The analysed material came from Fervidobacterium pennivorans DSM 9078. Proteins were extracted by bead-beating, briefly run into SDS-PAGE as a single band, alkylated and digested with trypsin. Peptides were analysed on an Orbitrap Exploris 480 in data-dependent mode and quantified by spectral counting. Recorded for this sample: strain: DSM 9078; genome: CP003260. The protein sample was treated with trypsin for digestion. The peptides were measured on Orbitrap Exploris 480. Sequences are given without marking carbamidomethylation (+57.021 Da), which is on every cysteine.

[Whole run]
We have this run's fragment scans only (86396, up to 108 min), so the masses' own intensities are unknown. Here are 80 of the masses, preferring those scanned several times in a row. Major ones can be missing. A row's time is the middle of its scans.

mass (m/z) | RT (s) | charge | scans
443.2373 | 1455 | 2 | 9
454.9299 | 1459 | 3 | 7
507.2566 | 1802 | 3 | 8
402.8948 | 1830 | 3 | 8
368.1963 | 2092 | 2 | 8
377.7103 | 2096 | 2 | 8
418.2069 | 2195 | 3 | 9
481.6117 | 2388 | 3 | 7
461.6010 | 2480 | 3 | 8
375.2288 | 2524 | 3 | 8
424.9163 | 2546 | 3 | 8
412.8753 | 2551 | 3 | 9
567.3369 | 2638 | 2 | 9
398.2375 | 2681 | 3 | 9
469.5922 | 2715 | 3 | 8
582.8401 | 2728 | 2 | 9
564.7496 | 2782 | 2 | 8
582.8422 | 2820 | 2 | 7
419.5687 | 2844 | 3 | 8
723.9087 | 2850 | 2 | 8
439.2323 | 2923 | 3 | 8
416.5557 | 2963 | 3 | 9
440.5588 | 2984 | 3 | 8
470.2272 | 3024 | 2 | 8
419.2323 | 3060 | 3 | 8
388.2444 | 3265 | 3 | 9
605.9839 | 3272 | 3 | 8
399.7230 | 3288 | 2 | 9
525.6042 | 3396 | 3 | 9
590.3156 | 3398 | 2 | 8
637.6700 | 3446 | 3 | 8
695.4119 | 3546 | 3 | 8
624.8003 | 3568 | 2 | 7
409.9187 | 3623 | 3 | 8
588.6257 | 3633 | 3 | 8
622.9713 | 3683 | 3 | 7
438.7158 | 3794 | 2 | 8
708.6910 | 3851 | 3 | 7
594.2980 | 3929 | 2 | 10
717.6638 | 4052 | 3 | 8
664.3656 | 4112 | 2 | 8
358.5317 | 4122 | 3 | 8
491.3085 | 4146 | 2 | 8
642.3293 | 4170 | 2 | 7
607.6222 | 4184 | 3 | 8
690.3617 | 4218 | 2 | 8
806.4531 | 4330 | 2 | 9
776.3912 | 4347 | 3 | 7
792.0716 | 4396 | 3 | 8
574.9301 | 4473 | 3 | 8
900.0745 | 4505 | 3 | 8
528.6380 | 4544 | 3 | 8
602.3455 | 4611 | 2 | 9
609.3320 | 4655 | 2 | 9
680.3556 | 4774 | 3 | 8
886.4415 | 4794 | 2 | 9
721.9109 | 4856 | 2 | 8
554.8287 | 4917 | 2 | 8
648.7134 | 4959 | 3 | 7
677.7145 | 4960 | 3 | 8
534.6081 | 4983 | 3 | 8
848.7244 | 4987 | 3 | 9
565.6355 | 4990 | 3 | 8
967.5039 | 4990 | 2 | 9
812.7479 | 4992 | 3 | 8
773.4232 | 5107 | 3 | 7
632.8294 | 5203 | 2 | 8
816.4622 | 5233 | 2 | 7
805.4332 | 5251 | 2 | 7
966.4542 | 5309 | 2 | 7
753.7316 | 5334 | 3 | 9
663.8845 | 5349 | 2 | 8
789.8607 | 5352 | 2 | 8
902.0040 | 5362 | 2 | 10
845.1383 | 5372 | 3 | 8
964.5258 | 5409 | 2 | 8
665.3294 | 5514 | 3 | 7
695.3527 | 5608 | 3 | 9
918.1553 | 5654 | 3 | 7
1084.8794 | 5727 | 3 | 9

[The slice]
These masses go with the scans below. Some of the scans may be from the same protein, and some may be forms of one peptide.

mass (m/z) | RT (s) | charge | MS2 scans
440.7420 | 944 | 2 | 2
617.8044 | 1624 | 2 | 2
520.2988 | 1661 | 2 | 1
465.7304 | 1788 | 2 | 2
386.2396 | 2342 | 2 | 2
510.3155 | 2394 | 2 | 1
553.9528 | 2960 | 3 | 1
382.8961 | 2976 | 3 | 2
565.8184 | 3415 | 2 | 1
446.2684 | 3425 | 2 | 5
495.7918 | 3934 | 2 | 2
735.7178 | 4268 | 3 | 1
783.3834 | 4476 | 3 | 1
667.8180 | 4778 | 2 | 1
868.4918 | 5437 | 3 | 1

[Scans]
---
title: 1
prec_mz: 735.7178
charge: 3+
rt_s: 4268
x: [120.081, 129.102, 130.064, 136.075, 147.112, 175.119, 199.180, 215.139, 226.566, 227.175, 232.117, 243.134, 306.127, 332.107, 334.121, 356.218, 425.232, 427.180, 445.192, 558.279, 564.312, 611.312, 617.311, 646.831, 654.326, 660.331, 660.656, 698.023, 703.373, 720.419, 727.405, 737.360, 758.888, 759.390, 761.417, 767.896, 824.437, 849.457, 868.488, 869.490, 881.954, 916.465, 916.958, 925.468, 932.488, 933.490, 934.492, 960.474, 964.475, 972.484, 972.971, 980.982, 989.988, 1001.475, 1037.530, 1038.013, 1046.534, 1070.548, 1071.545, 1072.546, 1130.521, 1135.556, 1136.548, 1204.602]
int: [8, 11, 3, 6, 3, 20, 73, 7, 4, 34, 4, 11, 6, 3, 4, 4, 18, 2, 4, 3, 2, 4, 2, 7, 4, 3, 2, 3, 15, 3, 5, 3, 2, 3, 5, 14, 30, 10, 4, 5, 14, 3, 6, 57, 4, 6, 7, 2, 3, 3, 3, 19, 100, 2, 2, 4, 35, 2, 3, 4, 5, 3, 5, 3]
Peptide: ILESDLELAKEDERFLER - 99%
Source protein: CRISPR-associated protein, Cmr2 family (Ferpe_1536, H9UDL1)
Ion assignments:
| m/z | ion |
|---|---|
| 120.08 | imm. F |
| 175.12 | y1 |
| 199.18 | a2 |
| 215.14 | internal LE-CO |
| 227.18 | b2 |
| 243.13 | internal LE |
| 332.11 | internal ESD |
| 356.22 | b3 |
| 425.23 | y6++ |
| 445.19 | internal LESD |
| 558.28 | b5 |
| 564.31 | y4 |
| 611.31 | y9++ |
| 617.31 | y15+++ |
| 646.83 | y10++ |
| 660.33 | y16+++ |
| 698.02 | y17+++ |
| 703.37 | y11++ |
| 720.42 | y5 |
| 758.89 | y12-H2O++ |
| 759.39 | y12-NH3++ |
| 767.90 | y12++ |
| 824.44 | y13++ |
| 849.46 | y6 |
| 881.95 | y14++ |
| 916.47 | y15-H2O++ |
| 916.96 | y15-NH3++ |
| 925.47 | y15++ |
| 964.48 | y7 |
| 980.98 | y16-H2O++ |
| 989.99 | y16++ |
| 1037.53 | y17-H2O++ |
| 1038.01 | y17-NH3++ |
| 1046.53 | y17++ |
| 1204.60 | y9-NH3 |

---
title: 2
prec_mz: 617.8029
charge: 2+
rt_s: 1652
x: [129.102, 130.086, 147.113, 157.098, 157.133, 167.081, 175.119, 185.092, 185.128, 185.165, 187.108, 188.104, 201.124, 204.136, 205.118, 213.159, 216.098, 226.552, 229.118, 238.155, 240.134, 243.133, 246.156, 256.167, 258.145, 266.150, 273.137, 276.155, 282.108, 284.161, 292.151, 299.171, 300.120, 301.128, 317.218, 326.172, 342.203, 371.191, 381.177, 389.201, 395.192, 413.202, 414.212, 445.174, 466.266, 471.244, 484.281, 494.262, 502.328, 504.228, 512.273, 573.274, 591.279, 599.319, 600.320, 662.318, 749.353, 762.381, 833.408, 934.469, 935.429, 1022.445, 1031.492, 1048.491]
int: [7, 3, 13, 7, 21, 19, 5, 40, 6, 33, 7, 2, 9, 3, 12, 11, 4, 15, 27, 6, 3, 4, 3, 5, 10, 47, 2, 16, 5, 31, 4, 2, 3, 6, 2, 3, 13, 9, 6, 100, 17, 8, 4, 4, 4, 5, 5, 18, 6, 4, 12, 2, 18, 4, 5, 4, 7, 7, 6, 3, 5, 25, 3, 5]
Peptide: LVSGESAPTMDK - 99%
Source protein: CRISPR-associated protein, Cmr2 family (Ferpe_1536, H9UDL1)
Ion assignments:
| m/z | ion |
|---|---|
| 129.10 | y1-H2O |
| 130.09 | y1-NH3 |
| 147.11 | y1 |
| 185.17 | a2 |
| 213.16 | b2 |
| 573.27 | y5-H2O |
| 591.28 | y5 |
| 662.32 | y6 |
| 749.35 | y7 |
| 1022.45 | y10 |

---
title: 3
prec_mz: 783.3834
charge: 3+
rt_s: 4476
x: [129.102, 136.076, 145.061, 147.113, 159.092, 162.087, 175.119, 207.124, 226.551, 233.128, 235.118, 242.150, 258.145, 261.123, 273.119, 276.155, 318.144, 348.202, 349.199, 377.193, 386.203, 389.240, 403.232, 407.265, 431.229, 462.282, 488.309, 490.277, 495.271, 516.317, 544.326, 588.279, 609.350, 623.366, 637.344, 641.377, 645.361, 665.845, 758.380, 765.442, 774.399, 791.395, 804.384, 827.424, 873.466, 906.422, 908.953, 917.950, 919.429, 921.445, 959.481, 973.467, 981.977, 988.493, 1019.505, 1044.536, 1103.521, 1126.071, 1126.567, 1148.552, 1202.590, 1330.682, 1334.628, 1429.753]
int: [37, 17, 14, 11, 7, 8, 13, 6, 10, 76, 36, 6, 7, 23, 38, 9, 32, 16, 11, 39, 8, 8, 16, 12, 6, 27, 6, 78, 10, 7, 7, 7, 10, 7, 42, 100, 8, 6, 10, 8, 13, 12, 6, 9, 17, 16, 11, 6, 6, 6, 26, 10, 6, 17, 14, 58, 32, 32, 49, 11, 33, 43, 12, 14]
Peptide: SGQIQEVGSKWEIDGMDVIEK - 99%
Source protein: CRISPR-associated protein, Cmr2 family (Ferpe_1536, H9UDL1)
Ion assignments:
| m/z | ion |
|---|---|
| 129.10 | y1-H2O |
| 145.06 | b2 |
| 147.11 | y1 |
| 159.09 | imm. W |
| 258.15 | y2-H2O |
| 273.12 | b3 |
| 276.16 | y2 |
| 386.20 | b4 |
| 389.24 | y3 |
| 488.31 | y4 |
| 791.40 | y7 |
| 906.42 | y8 |
| 917.95 | y16++ |
| 973.47 | y17-NH3++ |
| 981.98 | y17++ |
| 1019.51 | y9 |
| 1148.55 | y10 |
| 1334.63 | y11 |

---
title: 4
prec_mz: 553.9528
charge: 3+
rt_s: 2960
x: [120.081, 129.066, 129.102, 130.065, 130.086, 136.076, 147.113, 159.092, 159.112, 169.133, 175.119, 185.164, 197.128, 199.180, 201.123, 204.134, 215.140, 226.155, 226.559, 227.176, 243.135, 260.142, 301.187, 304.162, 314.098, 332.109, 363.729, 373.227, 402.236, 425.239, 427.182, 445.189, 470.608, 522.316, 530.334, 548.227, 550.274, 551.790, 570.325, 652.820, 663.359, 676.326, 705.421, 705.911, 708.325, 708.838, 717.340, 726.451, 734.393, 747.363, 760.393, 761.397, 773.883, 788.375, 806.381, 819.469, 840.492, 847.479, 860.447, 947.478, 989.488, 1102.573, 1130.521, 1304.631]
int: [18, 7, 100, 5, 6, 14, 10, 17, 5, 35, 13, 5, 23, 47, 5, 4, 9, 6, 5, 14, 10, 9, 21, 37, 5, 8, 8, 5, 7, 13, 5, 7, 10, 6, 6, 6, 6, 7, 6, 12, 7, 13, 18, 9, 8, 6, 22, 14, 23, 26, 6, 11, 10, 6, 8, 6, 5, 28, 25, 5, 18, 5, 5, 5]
Relative to scan 1, the neutral mass is about 545.30 Da lighter. Recurring here: scan 1's b2 and y1. Shifted by that mass, divided by the ion's charge: scan 1's y6 to 304.16 (y2 here), y13++ to 551.79 (y9++ here), y15++ to 652.82 (y11++ here), y16++ to 717.34 (y12++ here), y17++ to 773.88 (y13++ here).
Peptide: ILESDLELAKEDER - 99%
Source protein: CRISPR-associated protein, Cmr2 family (Ferpe_1536, H9UDL1)
Ion assignments:
| m/z | ion |
|---|---|
| 175.12 | y1 |
| 199.18 | a2 |
| 227.18 | b2 |
| 304.16 | y2 |
| 314.10 | internal ESD-H2O |
| 332.11 | internal ESD |
| 425.24 | b4-H2O |
| 445.19 | internal LESD |
| 548.23 | y4 |
| 551.79 | y9++ |
| 652.82 | y11++ |
| 676.33 | y5 |
| 717.34 | y12++ |
| 747.36 | y6 |
| 773.88 | y13++ |
| 860.45 | y7 |
| 989.49 | y8 |
| 1102.57 | y9 |
| 1304.63 | y11 |

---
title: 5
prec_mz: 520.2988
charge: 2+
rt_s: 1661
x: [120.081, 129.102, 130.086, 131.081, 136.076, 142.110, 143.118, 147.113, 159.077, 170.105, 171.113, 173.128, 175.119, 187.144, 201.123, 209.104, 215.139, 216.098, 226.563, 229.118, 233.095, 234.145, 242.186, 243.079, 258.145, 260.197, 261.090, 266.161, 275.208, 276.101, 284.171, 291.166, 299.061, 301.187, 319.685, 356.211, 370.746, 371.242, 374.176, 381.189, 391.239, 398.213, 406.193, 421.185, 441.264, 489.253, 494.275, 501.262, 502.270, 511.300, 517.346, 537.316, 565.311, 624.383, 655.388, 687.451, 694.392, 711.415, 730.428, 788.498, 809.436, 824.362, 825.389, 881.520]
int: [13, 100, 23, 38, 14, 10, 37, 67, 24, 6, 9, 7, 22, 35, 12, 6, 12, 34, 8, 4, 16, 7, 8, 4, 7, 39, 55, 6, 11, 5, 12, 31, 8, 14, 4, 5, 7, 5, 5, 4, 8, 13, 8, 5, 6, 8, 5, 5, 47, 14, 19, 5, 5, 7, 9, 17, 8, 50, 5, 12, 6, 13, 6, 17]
Peptide: SAGISIINHK - 99%
Source protein: CRISPR-associated protein, Cmr2 family (Ferpe_1536, H9UDL1)
Ion assignments:
| m/z | ion |
|---|---|
| 129.10 | y1-H2O |
| 130.09 | y1-NH3 |
| 131.08 | a2 |
| 147.11 | y1 |
| 159.08 | b2 |
| 216.10 | b3 |
| 258.15 | internal GIS |
| 266.16 | y2-H2O |
| 284.17 | y2 |
| 356.21 | y6++ |
| 381.19 | y3-NH3 |
| 398.21 | y3 |
| 441.26 | y8++ |
| 494.28 | y4-NH3 |
| 511.30 | y4 |
| 624.38 | y5 |
| 694.39 | y6-NH3 |
| 711.42 | y6 |
| 881.52 | y8 |

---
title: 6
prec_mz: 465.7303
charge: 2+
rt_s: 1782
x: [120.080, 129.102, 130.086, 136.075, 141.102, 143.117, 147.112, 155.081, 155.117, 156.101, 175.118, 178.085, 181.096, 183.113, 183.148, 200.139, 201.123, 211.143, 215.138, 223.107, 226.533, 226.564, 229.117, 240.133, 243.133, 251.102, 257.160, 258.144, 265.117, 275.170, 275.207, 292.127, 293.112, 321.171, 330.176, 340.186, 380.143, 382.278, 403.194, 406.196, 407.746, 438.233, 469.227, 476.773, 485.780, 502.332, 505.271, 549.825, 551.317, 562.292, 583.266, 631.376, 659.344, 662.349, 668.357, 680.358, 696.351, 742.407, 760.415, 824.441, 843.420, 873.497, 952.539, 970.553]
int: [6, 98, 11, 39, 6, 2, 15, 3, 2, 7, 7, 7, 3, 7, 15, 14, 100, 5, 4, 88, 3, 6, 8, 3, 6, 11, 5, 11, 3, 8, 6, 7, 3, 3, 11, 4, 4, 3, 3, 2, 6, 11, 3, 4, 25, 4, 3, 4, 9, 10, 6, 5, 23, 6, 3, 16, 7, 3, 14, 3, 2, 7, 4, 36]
Peptide: SYELYQK - 99%
Source protein: CRISPR-associated protein, Cmr2 family (Ferpe_1536, H9UDL1)
Ion assignments:
| m/z | ion |
|---|---|
| 129.10 | y1-H2O |
| 130.09 | y1-NH3 |
| 136.08 | imm. Y |
| 147.11 | y1 |
| 223.11 | a2 |
| 251.10 | b2 |
| 257.16 | y2-H2O |
| 258.14 | y2-NH3 |
| 275.17 | y2 |
| 380.14 | b3 |
| 406.20 | internal YEL |
| 438.23 | y3 |
| 551.32 | y4 |
| 662.35 | y5-H2O |
| 680.36 | y5 |
| 843.42 | y6 |

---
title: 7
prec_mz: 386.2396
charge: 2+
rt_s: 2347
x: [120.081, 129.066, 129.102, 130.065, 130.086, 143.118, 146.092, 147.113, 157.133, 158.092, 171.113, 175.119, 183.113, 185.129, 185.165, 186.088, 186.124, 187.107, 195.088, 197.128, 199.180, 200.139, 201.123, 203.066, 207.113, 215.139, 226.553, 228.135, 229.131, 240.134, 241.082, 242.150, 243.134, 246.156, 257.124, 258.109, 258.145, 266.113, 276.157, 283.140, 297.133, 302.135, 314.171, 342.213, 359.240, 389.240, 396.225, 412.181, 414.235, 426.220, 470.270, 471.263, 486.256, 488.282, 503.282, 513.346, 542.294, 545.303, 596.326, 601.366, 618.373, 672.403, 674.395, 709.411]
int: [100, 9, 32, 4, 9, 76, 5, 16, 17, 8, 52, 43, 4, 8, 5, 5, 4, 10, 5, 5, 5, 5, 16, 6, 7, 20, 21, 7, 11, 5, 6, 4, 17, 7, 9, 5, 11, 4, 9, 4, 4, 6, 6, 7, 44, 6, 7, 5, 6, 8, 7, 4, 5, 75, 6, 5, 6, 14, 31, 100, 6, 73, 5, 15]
Peptide: VAIELAR - 99%
Source protein: CRISPR-associated protein, Cmr2 family (Ferpe_1536, H9UDL1)
Ion assignments:
| m/z | ion |
|---|---|
| 143.12 | a2 |
| 157.13 | internal AI-CO |
| 158.09 | y1-NH3 |
| 171.11 | b2 |
| 175.12 | y1 |
| 185.13 | internal AI |
| 215.14 | internal IE-CO |
| 229.13 | y2-NH3 |
| 243.13 | internal IE |
| 246.16 | y2 |
| 314.17 | internal AIE |
| 342.21 | y3-NH3 |
| 359.24 | y3 |
| 470.27 | y4-H2O |
| 488.28 | y4 |
| 601.37 | y5 |
| 672.40 | y6 |

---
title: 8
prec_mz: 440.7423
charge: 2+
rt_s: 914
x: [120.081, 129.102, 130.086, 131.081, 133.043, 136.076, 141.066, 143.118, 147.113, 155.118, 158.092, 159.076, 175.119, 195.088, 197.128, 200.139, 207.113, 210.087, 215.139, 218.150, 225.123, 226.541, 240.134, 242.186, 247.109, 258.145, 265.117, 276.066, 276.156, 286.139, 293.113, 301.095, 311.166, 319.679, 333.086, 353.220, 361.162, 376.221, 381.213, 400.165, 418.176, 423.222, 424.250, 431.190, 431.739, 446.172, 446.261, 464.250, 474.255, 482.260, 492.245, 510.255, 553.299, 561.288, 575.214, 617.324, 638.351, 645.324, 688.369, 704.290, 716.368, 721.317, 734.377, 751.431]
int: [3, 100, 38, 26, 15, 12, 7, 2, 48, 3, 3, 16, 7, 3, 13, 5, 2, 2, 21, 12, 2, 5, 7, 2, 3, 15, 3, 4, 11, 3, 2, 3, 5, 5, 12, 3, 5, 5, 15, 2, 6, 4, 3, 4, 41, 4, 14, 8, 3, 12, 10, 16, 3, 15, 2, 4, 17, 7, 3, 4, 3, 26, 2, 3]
Peptide: ELKEYAK - 99%
Source protein: CRISPR-associated protein, Cmr2 family (Ferpe_1536, H9UDL1)
Ion assignments:
| m/z | ion |
|---|---|
| 129.10 | y1-H2O |
| 130.09 | y1-NH3 |
| 136.08 | imm. Y |
| 147.11 | y1 |
| 200.14 | y2-H2O |
| 215.14 | a2 |
| 218.15 | y2 |
| 225.12 | b2-H2O |
| 240.13 | internal KE-H2O |
| 242.19 | internal LK |
| 258.15 | internal KE |
| 265.12 | internal EY-CO |
| 293.11 | internal EY |
| 311.17 | y5-NH3++ |
| 319.68 | y5++ |
| 353.22 | b3-H2O |
| 376.22 | y6++ |
| 381.21 | y3 |
| 431.74 | prec-H2O++ |
| 482.26 | b4-H2O |
| 492.25 | y4-H2O |
| 510.26 | y4 |
| 638.35 | y5 |
| 645.32 | b5-H2O |
| 716.37 | b6-H2O |
| 734.38 | b6 |
| 751.43 | y6 |

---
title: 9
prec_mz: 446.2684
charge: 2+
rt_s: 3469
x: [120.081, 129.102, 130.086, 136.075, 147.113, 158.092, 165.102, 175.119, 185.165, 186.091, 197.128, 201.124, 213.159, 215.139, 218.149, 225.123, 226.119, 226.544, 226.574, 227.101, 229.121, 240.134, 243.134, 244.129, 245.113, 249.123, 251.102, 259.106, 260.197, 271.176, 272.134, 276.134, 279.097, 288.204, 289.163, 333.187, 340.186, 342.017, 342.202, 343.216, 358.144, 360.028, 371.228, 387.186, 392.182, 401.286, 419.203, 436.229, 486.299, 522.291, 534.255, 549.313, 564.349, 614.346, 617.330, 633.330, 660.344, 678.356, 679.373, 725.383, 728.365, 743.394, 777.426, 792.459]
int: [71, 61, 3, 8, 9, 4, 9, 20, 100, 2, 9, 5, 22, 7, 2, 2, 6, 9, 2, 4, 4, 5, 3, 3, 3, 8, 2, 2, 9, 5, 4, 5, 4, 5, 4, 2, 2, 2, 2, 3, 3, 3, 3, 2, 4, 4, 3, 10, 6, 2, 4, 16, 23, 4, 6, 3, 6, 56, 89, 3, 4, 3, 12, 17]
Peptide: VIDYILR - 99%
Source protein: CRISPR-associated protein, Cmr2 family (Ferpe_1536, H9UDL1)
Ion assignments:
| m/z | ion |
|---|---|
| 136.08 | imm. Y |
| 158.09 | y1-NH3 |
| 175.12 | y1 |
| 185.17 | a2 |
| 213.16 | b2 |
| 251.10 | internal DY-CO |
| 271.18 | y2-NH3 |
| 279.10 | internal DY |
| 288.20 | y2 |
| 392.18 | internal IDY |
| 401.29 | y3 |
| 564.35 | y4 |
| 679.37 | y5 |
| 792.46 | y6 |
Probably co-isolated: LVELFNR [z=2] - y2 289.16, b3 342.20, y3 436.23, y4 549.31, y5 678.36, y6 777.43

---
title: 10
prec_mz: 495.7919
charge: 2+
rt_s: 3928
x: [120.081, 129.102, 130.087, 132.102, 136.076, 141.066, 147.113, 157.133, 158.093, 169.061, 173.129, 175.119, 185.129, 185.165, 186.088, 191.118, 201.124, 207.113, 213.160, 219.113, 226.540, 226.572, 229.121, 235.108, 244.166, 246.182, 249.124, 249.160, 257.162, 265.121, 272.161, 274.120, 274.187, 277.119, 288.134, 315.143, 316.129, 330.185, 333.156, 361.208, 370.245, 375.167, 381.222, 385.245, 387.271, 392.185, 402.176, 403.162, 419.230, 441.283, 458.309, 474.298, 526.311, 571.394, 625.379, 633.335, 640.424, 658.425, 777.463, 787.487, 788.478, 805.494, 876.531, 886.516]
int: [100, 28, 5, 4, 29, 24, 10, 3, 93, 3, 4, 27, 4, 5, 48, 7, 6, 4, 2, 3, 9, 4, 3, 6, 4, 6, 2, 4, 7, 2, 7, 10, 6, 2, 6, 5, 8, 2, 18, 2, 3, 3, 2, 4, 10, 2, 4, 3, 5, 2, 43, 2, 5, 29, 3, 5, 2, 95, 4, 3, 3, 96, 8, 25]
Peptide: NAFSIAIVR - 99%
Source protein: CRISPR-associated protein, Cmr2 family (Ferpe_1536, H9UDL1)
Ion assignments:
| m/z | ion |
|---|---|
| 120.08 | imm. F |
| 157.13 | internal IA-CO |
| 158.09 | a2 |
| 169.06 | b2-NH3 |
| 173.13 | internal SI-CO |
| 175.12 | y1 |
| 185.13 | internal IA |
| 185.17 | internal IV-CO |
| 186.09 | b2 |
| 191.12 | internal AF-CO |
| 201.12 | internal SI |
| 207.11 | internal FS-CO |
| 213.16 | internal IV |
| 219.11 | internal AF |
| 235.11 | internal FS |
| 257.16 | y2-NH3 |
| 272.16 | internal SIA |
| 274.19 | y2 |
| 315.14 | b3-H2O |
| 316.13 | b3-NH3 |
| 333.16 | b3 |
| 370.25 | y3-NH3 |
| 385.25 | internal SIAI |
| 387.27 | y3 |
| 402.18 | b4-H2O |
| 403.16 | b4-NH3 |
| 419.23 | internal AFSI |
| 441.28 | y4-NH3 |
| 458.31 | y4 |
| 571.39 | y5 |
| 658.43 | y6 |
| 787.49 | y7-H2O |
| 805.49 | y7 |
| 876.53 | y8 |

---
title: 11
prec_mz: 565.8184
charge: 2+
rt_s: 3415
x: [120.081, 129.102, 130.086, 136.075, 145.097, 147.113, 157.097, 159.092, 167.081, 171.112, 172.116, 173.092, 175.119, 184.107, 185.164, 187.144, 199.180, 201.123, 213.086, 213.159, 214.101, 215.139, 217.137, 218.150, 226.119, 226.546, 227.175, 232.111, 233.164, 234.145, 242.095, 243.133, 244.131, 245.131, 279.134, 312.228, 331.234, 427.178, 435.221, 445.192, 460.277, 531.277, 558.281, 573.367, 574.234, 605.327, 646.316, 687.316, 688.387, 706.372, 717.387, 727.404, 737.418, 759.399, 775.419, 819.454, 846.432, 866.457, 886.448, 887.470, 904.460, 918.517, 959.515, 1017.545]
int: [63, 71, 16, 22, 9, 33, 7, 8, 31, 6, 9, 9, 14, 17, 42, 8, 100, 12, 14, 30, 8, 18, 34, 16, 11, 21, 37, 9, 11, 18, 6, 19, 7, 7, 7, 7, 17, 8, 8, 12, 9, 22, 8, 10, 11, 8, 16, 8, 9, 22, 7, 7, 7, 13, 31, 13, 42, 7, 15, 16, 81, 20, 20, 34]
Relative to scan 4, the neutral mass is about 529.21 Da lighter. Recurring here: scan 4's b2. Shifted by that mass: that scan's y5 to 147.11 (y1 here), y6 to 218.15 (y2 here), y7 to 331.23 (y3 here), y8 to 460.28 (y4 here), y11 to 775.42 (y7 here).
Peptide: ILESDLELAK - 99%
Source protein: CRISPR-associated protein, Cmr2 family (Ferpe_1536, H9UDL1)
Ion assignments:
| m/z | ion |
|---|---|
| 129.10 | y1-H2O |
| 130.09 | y1-NH3 |
| 147.11 | y1 |
| 199.18 | a2 |
| 201.12 | y2-NH3 |
| 218.15 | y2 |
| 227.18 | b2 |
| 331.23 | y3 |
| 445.19 | internal LESD |
| 460.28 | y4 |
| 558.28 | b5 |
| 688.39 | y6 |
| 775.42 | y7 |
| 886.45 | y8-H2O |
| 904.46 | y8 |
| 1017.55 | y9 |

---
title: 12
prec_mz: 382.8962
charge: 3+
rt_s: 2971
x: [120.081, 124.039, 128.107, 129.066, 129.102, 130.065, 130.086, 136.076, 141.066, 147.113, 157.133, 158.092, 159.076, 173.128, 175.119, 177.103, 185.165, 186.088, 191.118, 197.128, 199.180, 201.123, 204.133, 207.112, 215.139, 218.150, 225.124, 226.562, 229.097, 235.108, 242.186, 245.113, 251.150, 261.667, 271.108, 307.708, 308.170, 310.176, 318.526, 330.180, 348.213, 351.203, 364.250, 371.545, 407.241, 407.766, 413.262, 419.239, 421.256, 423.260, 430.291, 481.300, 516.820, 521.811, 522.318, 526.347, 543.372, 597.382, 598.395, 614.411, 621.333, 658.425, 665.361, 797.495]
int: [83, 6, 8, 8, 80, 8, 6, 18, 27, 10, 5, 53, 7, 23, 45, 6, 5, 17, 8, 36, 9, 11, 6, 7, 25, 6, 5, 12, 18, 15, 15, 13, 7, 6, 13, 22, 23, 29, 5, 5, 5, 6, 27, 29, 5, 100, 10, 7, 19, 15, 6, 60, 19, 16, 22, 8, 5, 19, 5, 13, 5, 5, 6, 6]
Relative to scan 10, this peptide measures about 156.10 Da heavier. Recurring here: that scan's b2 and y1. Shifted by that mass: scan 10's y2 to 430.29 (y3 here), y3 to 543.37 (y4 here), y4 to 614.41 (y5 here).
Peptide: NAFSIAIVRR - 99%
Source protein: CRISPR-associated protein, Cmr2 family (Ferpe_1536, H9UDL1)
Ion assignments:
| m/z | ion |
|---|---|
| 120.08 | imm. F |
| 158.09 | a2 |
| 173.13 | internal SI-CO |
| 175.12 | y1 |
| 186.09 | b2 |
| 201.12 | internal SI |
| 207.11 | internal FS-CO |
| 235.11 | internal FS |
| 307.71 | y5++ |
| 364.25 | y6++ |
| 407.77 | y7++ |
| 413.26 | y3-NH3 |
| 430.29 | y3 |
| 481.30 | y8++ |
| 516.82 | y9++ |
| 526.35 | y4-NH3 |
| 543.37 | y4 |
| 597.38 | y5-NH3 |
| 614.41 | y5 |
| 797.50 | y7-NH3 |

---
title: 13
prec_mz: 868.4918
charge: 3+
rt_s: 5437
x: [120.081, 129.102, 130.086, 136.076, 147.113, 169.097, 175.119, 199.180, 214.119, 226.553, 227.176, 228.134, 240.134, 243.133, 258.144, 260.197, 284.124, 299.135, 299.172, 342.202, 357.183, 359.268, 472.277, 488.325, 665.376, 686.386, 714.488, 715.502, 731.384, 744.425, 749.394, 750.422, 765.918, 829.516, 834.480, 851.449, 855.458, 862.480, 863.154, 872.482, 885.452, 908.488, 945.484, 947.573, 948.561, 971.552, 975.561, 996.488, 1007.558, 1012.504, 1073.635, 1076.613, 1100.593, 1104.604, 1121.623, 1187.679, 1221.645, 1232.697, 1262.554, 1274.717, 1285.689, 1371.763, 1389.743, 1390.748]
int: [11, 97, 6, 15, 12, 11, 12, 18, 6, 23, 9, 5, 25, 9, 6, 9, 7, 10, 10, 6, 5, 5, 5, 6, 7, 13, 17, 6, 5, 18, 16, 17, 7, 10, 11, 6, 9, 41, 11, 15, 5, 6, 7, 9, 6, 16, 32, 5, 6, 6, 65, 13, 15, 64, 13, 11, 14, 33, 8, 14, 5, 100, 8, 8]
Peptide: RVFATSSILEKPSNPFDLILTVR - 99%
Source protein: CRISPR-associated protein, Cmr2 family (Ferpe_1536, H9UDL1)
Ion assignments:
| m/z | ion |
|---|---|
| 120.08 | b2-NH3++ |
| 175.12 | y1 |
| 240.13 | internal EK-H2O |
| 243.13 | internal LE |
| 258.14 | internal EK |
| 299.14 | internal PSN |
| 488.33 | y4 |
| 665.38 | b12++ |
| 686.39 | y12++ |
| 714.49 | y6 |
| 731.38 | b7-H2O |
| 749.39 | b7 |
| 765.92 | b14++ |
| 829.52 | y7 |
| 834.48 | a8 |
| 862.48 | b8 |
| 945.48 | b17++ |
| 947.57 | a9 |
| 971.55 | y17++ |
| 975.56 | b9 |
| 1073.64 | y9 |
| 1076.61 | a10 |
| 1104.60 | b10 |
| 1187.68 | y10 |
| 1232.70 | b11 |
| 1274.72 | y11 |
| 1371.76 | y12 |
Probably co-isolated: LIDFYKQVVDPAIEVQGDNVVIK [z=3] - y1 147.11, b2 227.18, y2 260.20, b3 342.20, y3 359.27, y7 744.43, y8 872.48, b7 908.49, b8 1007.56, y10 1100.59, b10 1221.65, b12 1389.74

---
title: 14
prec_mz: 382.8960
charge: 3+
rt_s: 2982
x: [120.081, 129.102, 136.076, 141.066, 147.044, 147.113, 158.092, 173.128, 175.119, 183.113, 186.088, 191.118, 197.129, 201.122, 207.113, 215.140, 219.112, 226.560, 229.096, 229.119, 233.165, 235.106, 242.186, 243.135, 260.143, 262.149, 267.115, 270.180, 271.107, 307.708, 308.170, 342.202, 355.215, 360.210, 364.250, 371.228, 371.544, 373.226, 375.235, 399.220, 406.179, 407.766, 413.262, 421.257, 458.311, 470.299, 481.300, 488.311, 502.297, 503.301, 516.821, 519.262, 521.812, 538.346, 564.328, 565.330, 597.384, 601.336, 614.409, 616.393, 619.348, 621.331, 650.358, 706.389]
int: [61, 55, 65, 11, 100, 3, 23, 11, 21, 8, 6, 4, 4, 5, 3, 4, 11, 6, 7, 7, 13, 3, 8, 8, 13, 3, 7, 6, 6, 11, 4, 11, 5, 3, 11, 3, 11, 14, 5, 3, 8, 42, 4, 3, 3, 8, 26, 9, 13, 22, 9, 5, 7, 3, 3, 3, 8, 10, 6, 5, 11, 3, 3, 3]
The same precursor as scan 12 and at about the same time. Shared peaks include scan 12's b2, y1, y5, y5++, y6++, y7++, y8++ and y9++.
Peptide: NAFSIAIVRR - 99%
Source protein: CRISPR-associated protein, Cmr2 family (Ferpe_1536, H9UDL1)
Ion assignments:
| m/z | ion |
|---|---|
| 120.08 | imm. F |
| 158.09 | a2 |
| 175.12 | y1 |
| 186.09 | b2 |
| 307.71 | y5++ |
| 364.25 | y6++ |
| 407.77 | y7++ |
| 413.26 | y3-NH3 |
| 481.30 | y8++ |
| 516.82 | y9++ |
| 597.38 | y5-NH3 |
| 614.41 | y5 |

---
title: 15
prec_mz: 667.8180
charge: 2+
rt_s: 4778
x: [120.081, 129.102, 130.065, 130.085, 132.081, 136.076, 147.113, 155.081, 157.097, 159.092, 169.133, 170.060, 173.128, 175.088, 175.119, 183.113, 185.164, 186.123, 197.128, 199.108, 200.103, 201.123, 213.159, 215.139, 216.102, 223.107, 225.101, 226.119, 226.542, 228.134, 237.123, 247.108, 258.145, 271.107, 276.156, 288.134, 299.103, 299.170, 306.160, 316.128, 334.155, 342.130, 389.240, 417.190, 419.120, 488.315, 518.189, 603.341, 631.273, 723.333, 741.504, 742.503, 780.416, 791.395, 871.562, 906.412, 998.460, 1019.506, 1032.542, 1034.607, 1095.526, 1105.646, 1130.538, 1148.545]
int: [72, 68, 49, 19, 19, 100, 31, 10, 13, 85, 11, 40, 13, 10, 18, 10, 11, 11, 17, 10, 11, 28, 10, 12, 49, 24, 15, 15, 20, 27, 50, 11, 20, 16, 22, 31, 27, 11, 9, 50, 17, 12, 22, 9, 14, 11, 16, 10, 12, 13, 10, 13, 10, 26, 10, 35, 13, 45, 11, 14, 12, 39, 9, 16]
Compared with scan 3, the neutral mass is about 1013.51 Da lighter. The peaks in common include scan 3's y1, y2, y3, y7, y9 and y10.
Peptide: WEIDGMDVIEK - 99%
Source protein: CRISPR-associated protein, Cmr2 family (Ferpe_1536, H9UDL1)
Ion assignments:
| m/z | ion |
|---|---|
| 129.10 | y1-H2O |
| 130.09 | y1-NH3 |
| 147.11 | y1 |
| 159.09 | imm. W |
| 258.15 | y2-H2O |
| 276.16 | y2 |
| 288.13 | a2 |
| 316.13 | b2 |
| 389.24 | y3 |
| 419.12 | internal DGMD |
| 603.34 | y5 |
| 791.40 | y7 |
| 1019.51 | y9 |
| 1130.54 | y10-H2O |
| 1148.55 | y10 |

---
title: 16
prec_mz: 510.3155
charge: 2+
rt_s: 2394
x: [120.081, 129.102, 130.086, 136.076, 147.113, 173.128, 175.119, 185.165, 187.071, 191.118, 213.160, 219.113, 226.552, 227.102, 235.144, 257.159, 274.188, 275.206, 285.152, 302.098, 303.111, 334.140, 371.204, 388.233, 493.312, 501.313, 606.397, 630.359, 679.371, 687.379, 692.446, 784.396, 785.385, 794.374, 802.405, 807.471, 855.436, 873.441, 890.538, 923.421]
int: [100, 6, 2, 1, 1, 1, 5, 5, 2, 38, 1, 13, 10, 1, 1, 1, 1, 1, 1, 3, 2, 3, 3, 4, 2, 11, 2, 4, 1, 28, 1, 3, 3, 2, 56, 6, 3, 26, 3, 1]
Against scan 9, the neutral mass is about 128.09 Da heavier. Recurring here: scan 9's b2. Moved by the same mass: that scan's y4 to 692.45 (y5 here), y5 to 807.47 (y6 here).
Peptide: VIDYILRK - 90%
Source protein: CRISPR-associated protein, Cmr2 family (Ferpe_1536, H9UDL1)
Ion assignments:
| m/z | ion |
|---|---|
| 129.10 | y1-H2O |
| 130.09 | y1-NH3 |
| 136.08 | imm. Y |
| 147.11 | y1 |
| 185.17 | a2 |
| 213.16 | b2 |
| 501.31 | prec-H2O++ |
| 692.45 | y5 |
| 807.47 | y6 |
Probably co-isolated: FADGEINVR [z=2] - y1 175.12, b2 219.11, y2 274.19, b3 334.14, y3 388.23, y5 630.36, y6 687.38, y7 802.41, y8 873.44

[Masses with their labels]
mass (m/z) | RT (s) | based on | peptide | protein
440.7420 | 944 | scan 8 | ELKEYAK | CRISPR-associated protein, Cmr2 family (H9UDL1)
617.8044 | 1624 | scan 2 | LVSGESAPTMDK | CRISPR-associated protein, Cmr2 family (H9UDL1)
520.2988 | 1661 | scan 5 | SAGISIINHK | CRISPR-associated protein, Cmr2 family (H9UDL1)
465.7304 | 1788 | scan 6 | SYELYQK | CRISPR-associated protein, Cmr2 family (H9UDL1)
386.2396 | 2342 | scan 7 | VAIELAR | CRISPR-associated protein, Cmr2 family (H9UDL1)
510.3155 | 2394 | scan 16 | VIDYILRK | CRISPR-associated protein, Cmr2 family (H9UDL1)
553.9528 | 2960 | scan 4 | ILESDLELAKEDER | CRISPR-associated protein, Cmr2 family (H9UDL1)
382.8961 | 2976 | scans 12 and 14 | NAFSIAIVRR | CRISPR-associated protein, Cmr2 family (H9UDL1)
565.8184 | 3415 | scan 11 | ILESDLELAK | CRISPR-associated protein, Cmr2 family (H9UDL1)
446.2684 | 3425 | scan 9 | VIDYILR | CRISPR-associated protein, Cmr2 family (H9UDL1)
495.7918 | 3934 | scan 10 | NAFSIAIVR | CRISPR-associated protein, Cmr2 family (H9UDL1)
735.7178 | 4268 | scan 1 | ILESDLELAKEDERFLER | CRISPR-associated protein, Cmr2 family (H9UDL1)
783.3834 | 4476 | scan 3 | SGQIQEVGSKWEIDGMDVIEK | CRISPR-associated protein, Cmr2 family (H9UDL1)
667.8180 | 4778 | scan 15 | WEIDGMDVIEK | CRISPR-associated protein, Cmr2 family (H9UDL1)
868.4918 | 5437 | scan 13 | RVFATSSILEKPSNPFDLILTVR | CRISPR-associated protein, Cmr2 family (H9UDL1)

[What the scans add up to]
- Scans 1, 2, 3, 4, 5, 6, 7, 8, 9, 10, 11, 12, 13, 14, 15 and 16: 15 peptides of CRISPR-associated protein, Cmr2 family (Ferpe_1536, H9UDL1). These scans cover residues 525-536, 664-673, 678-684, 697-734, 748-773 and 790-819 of its 830 residues.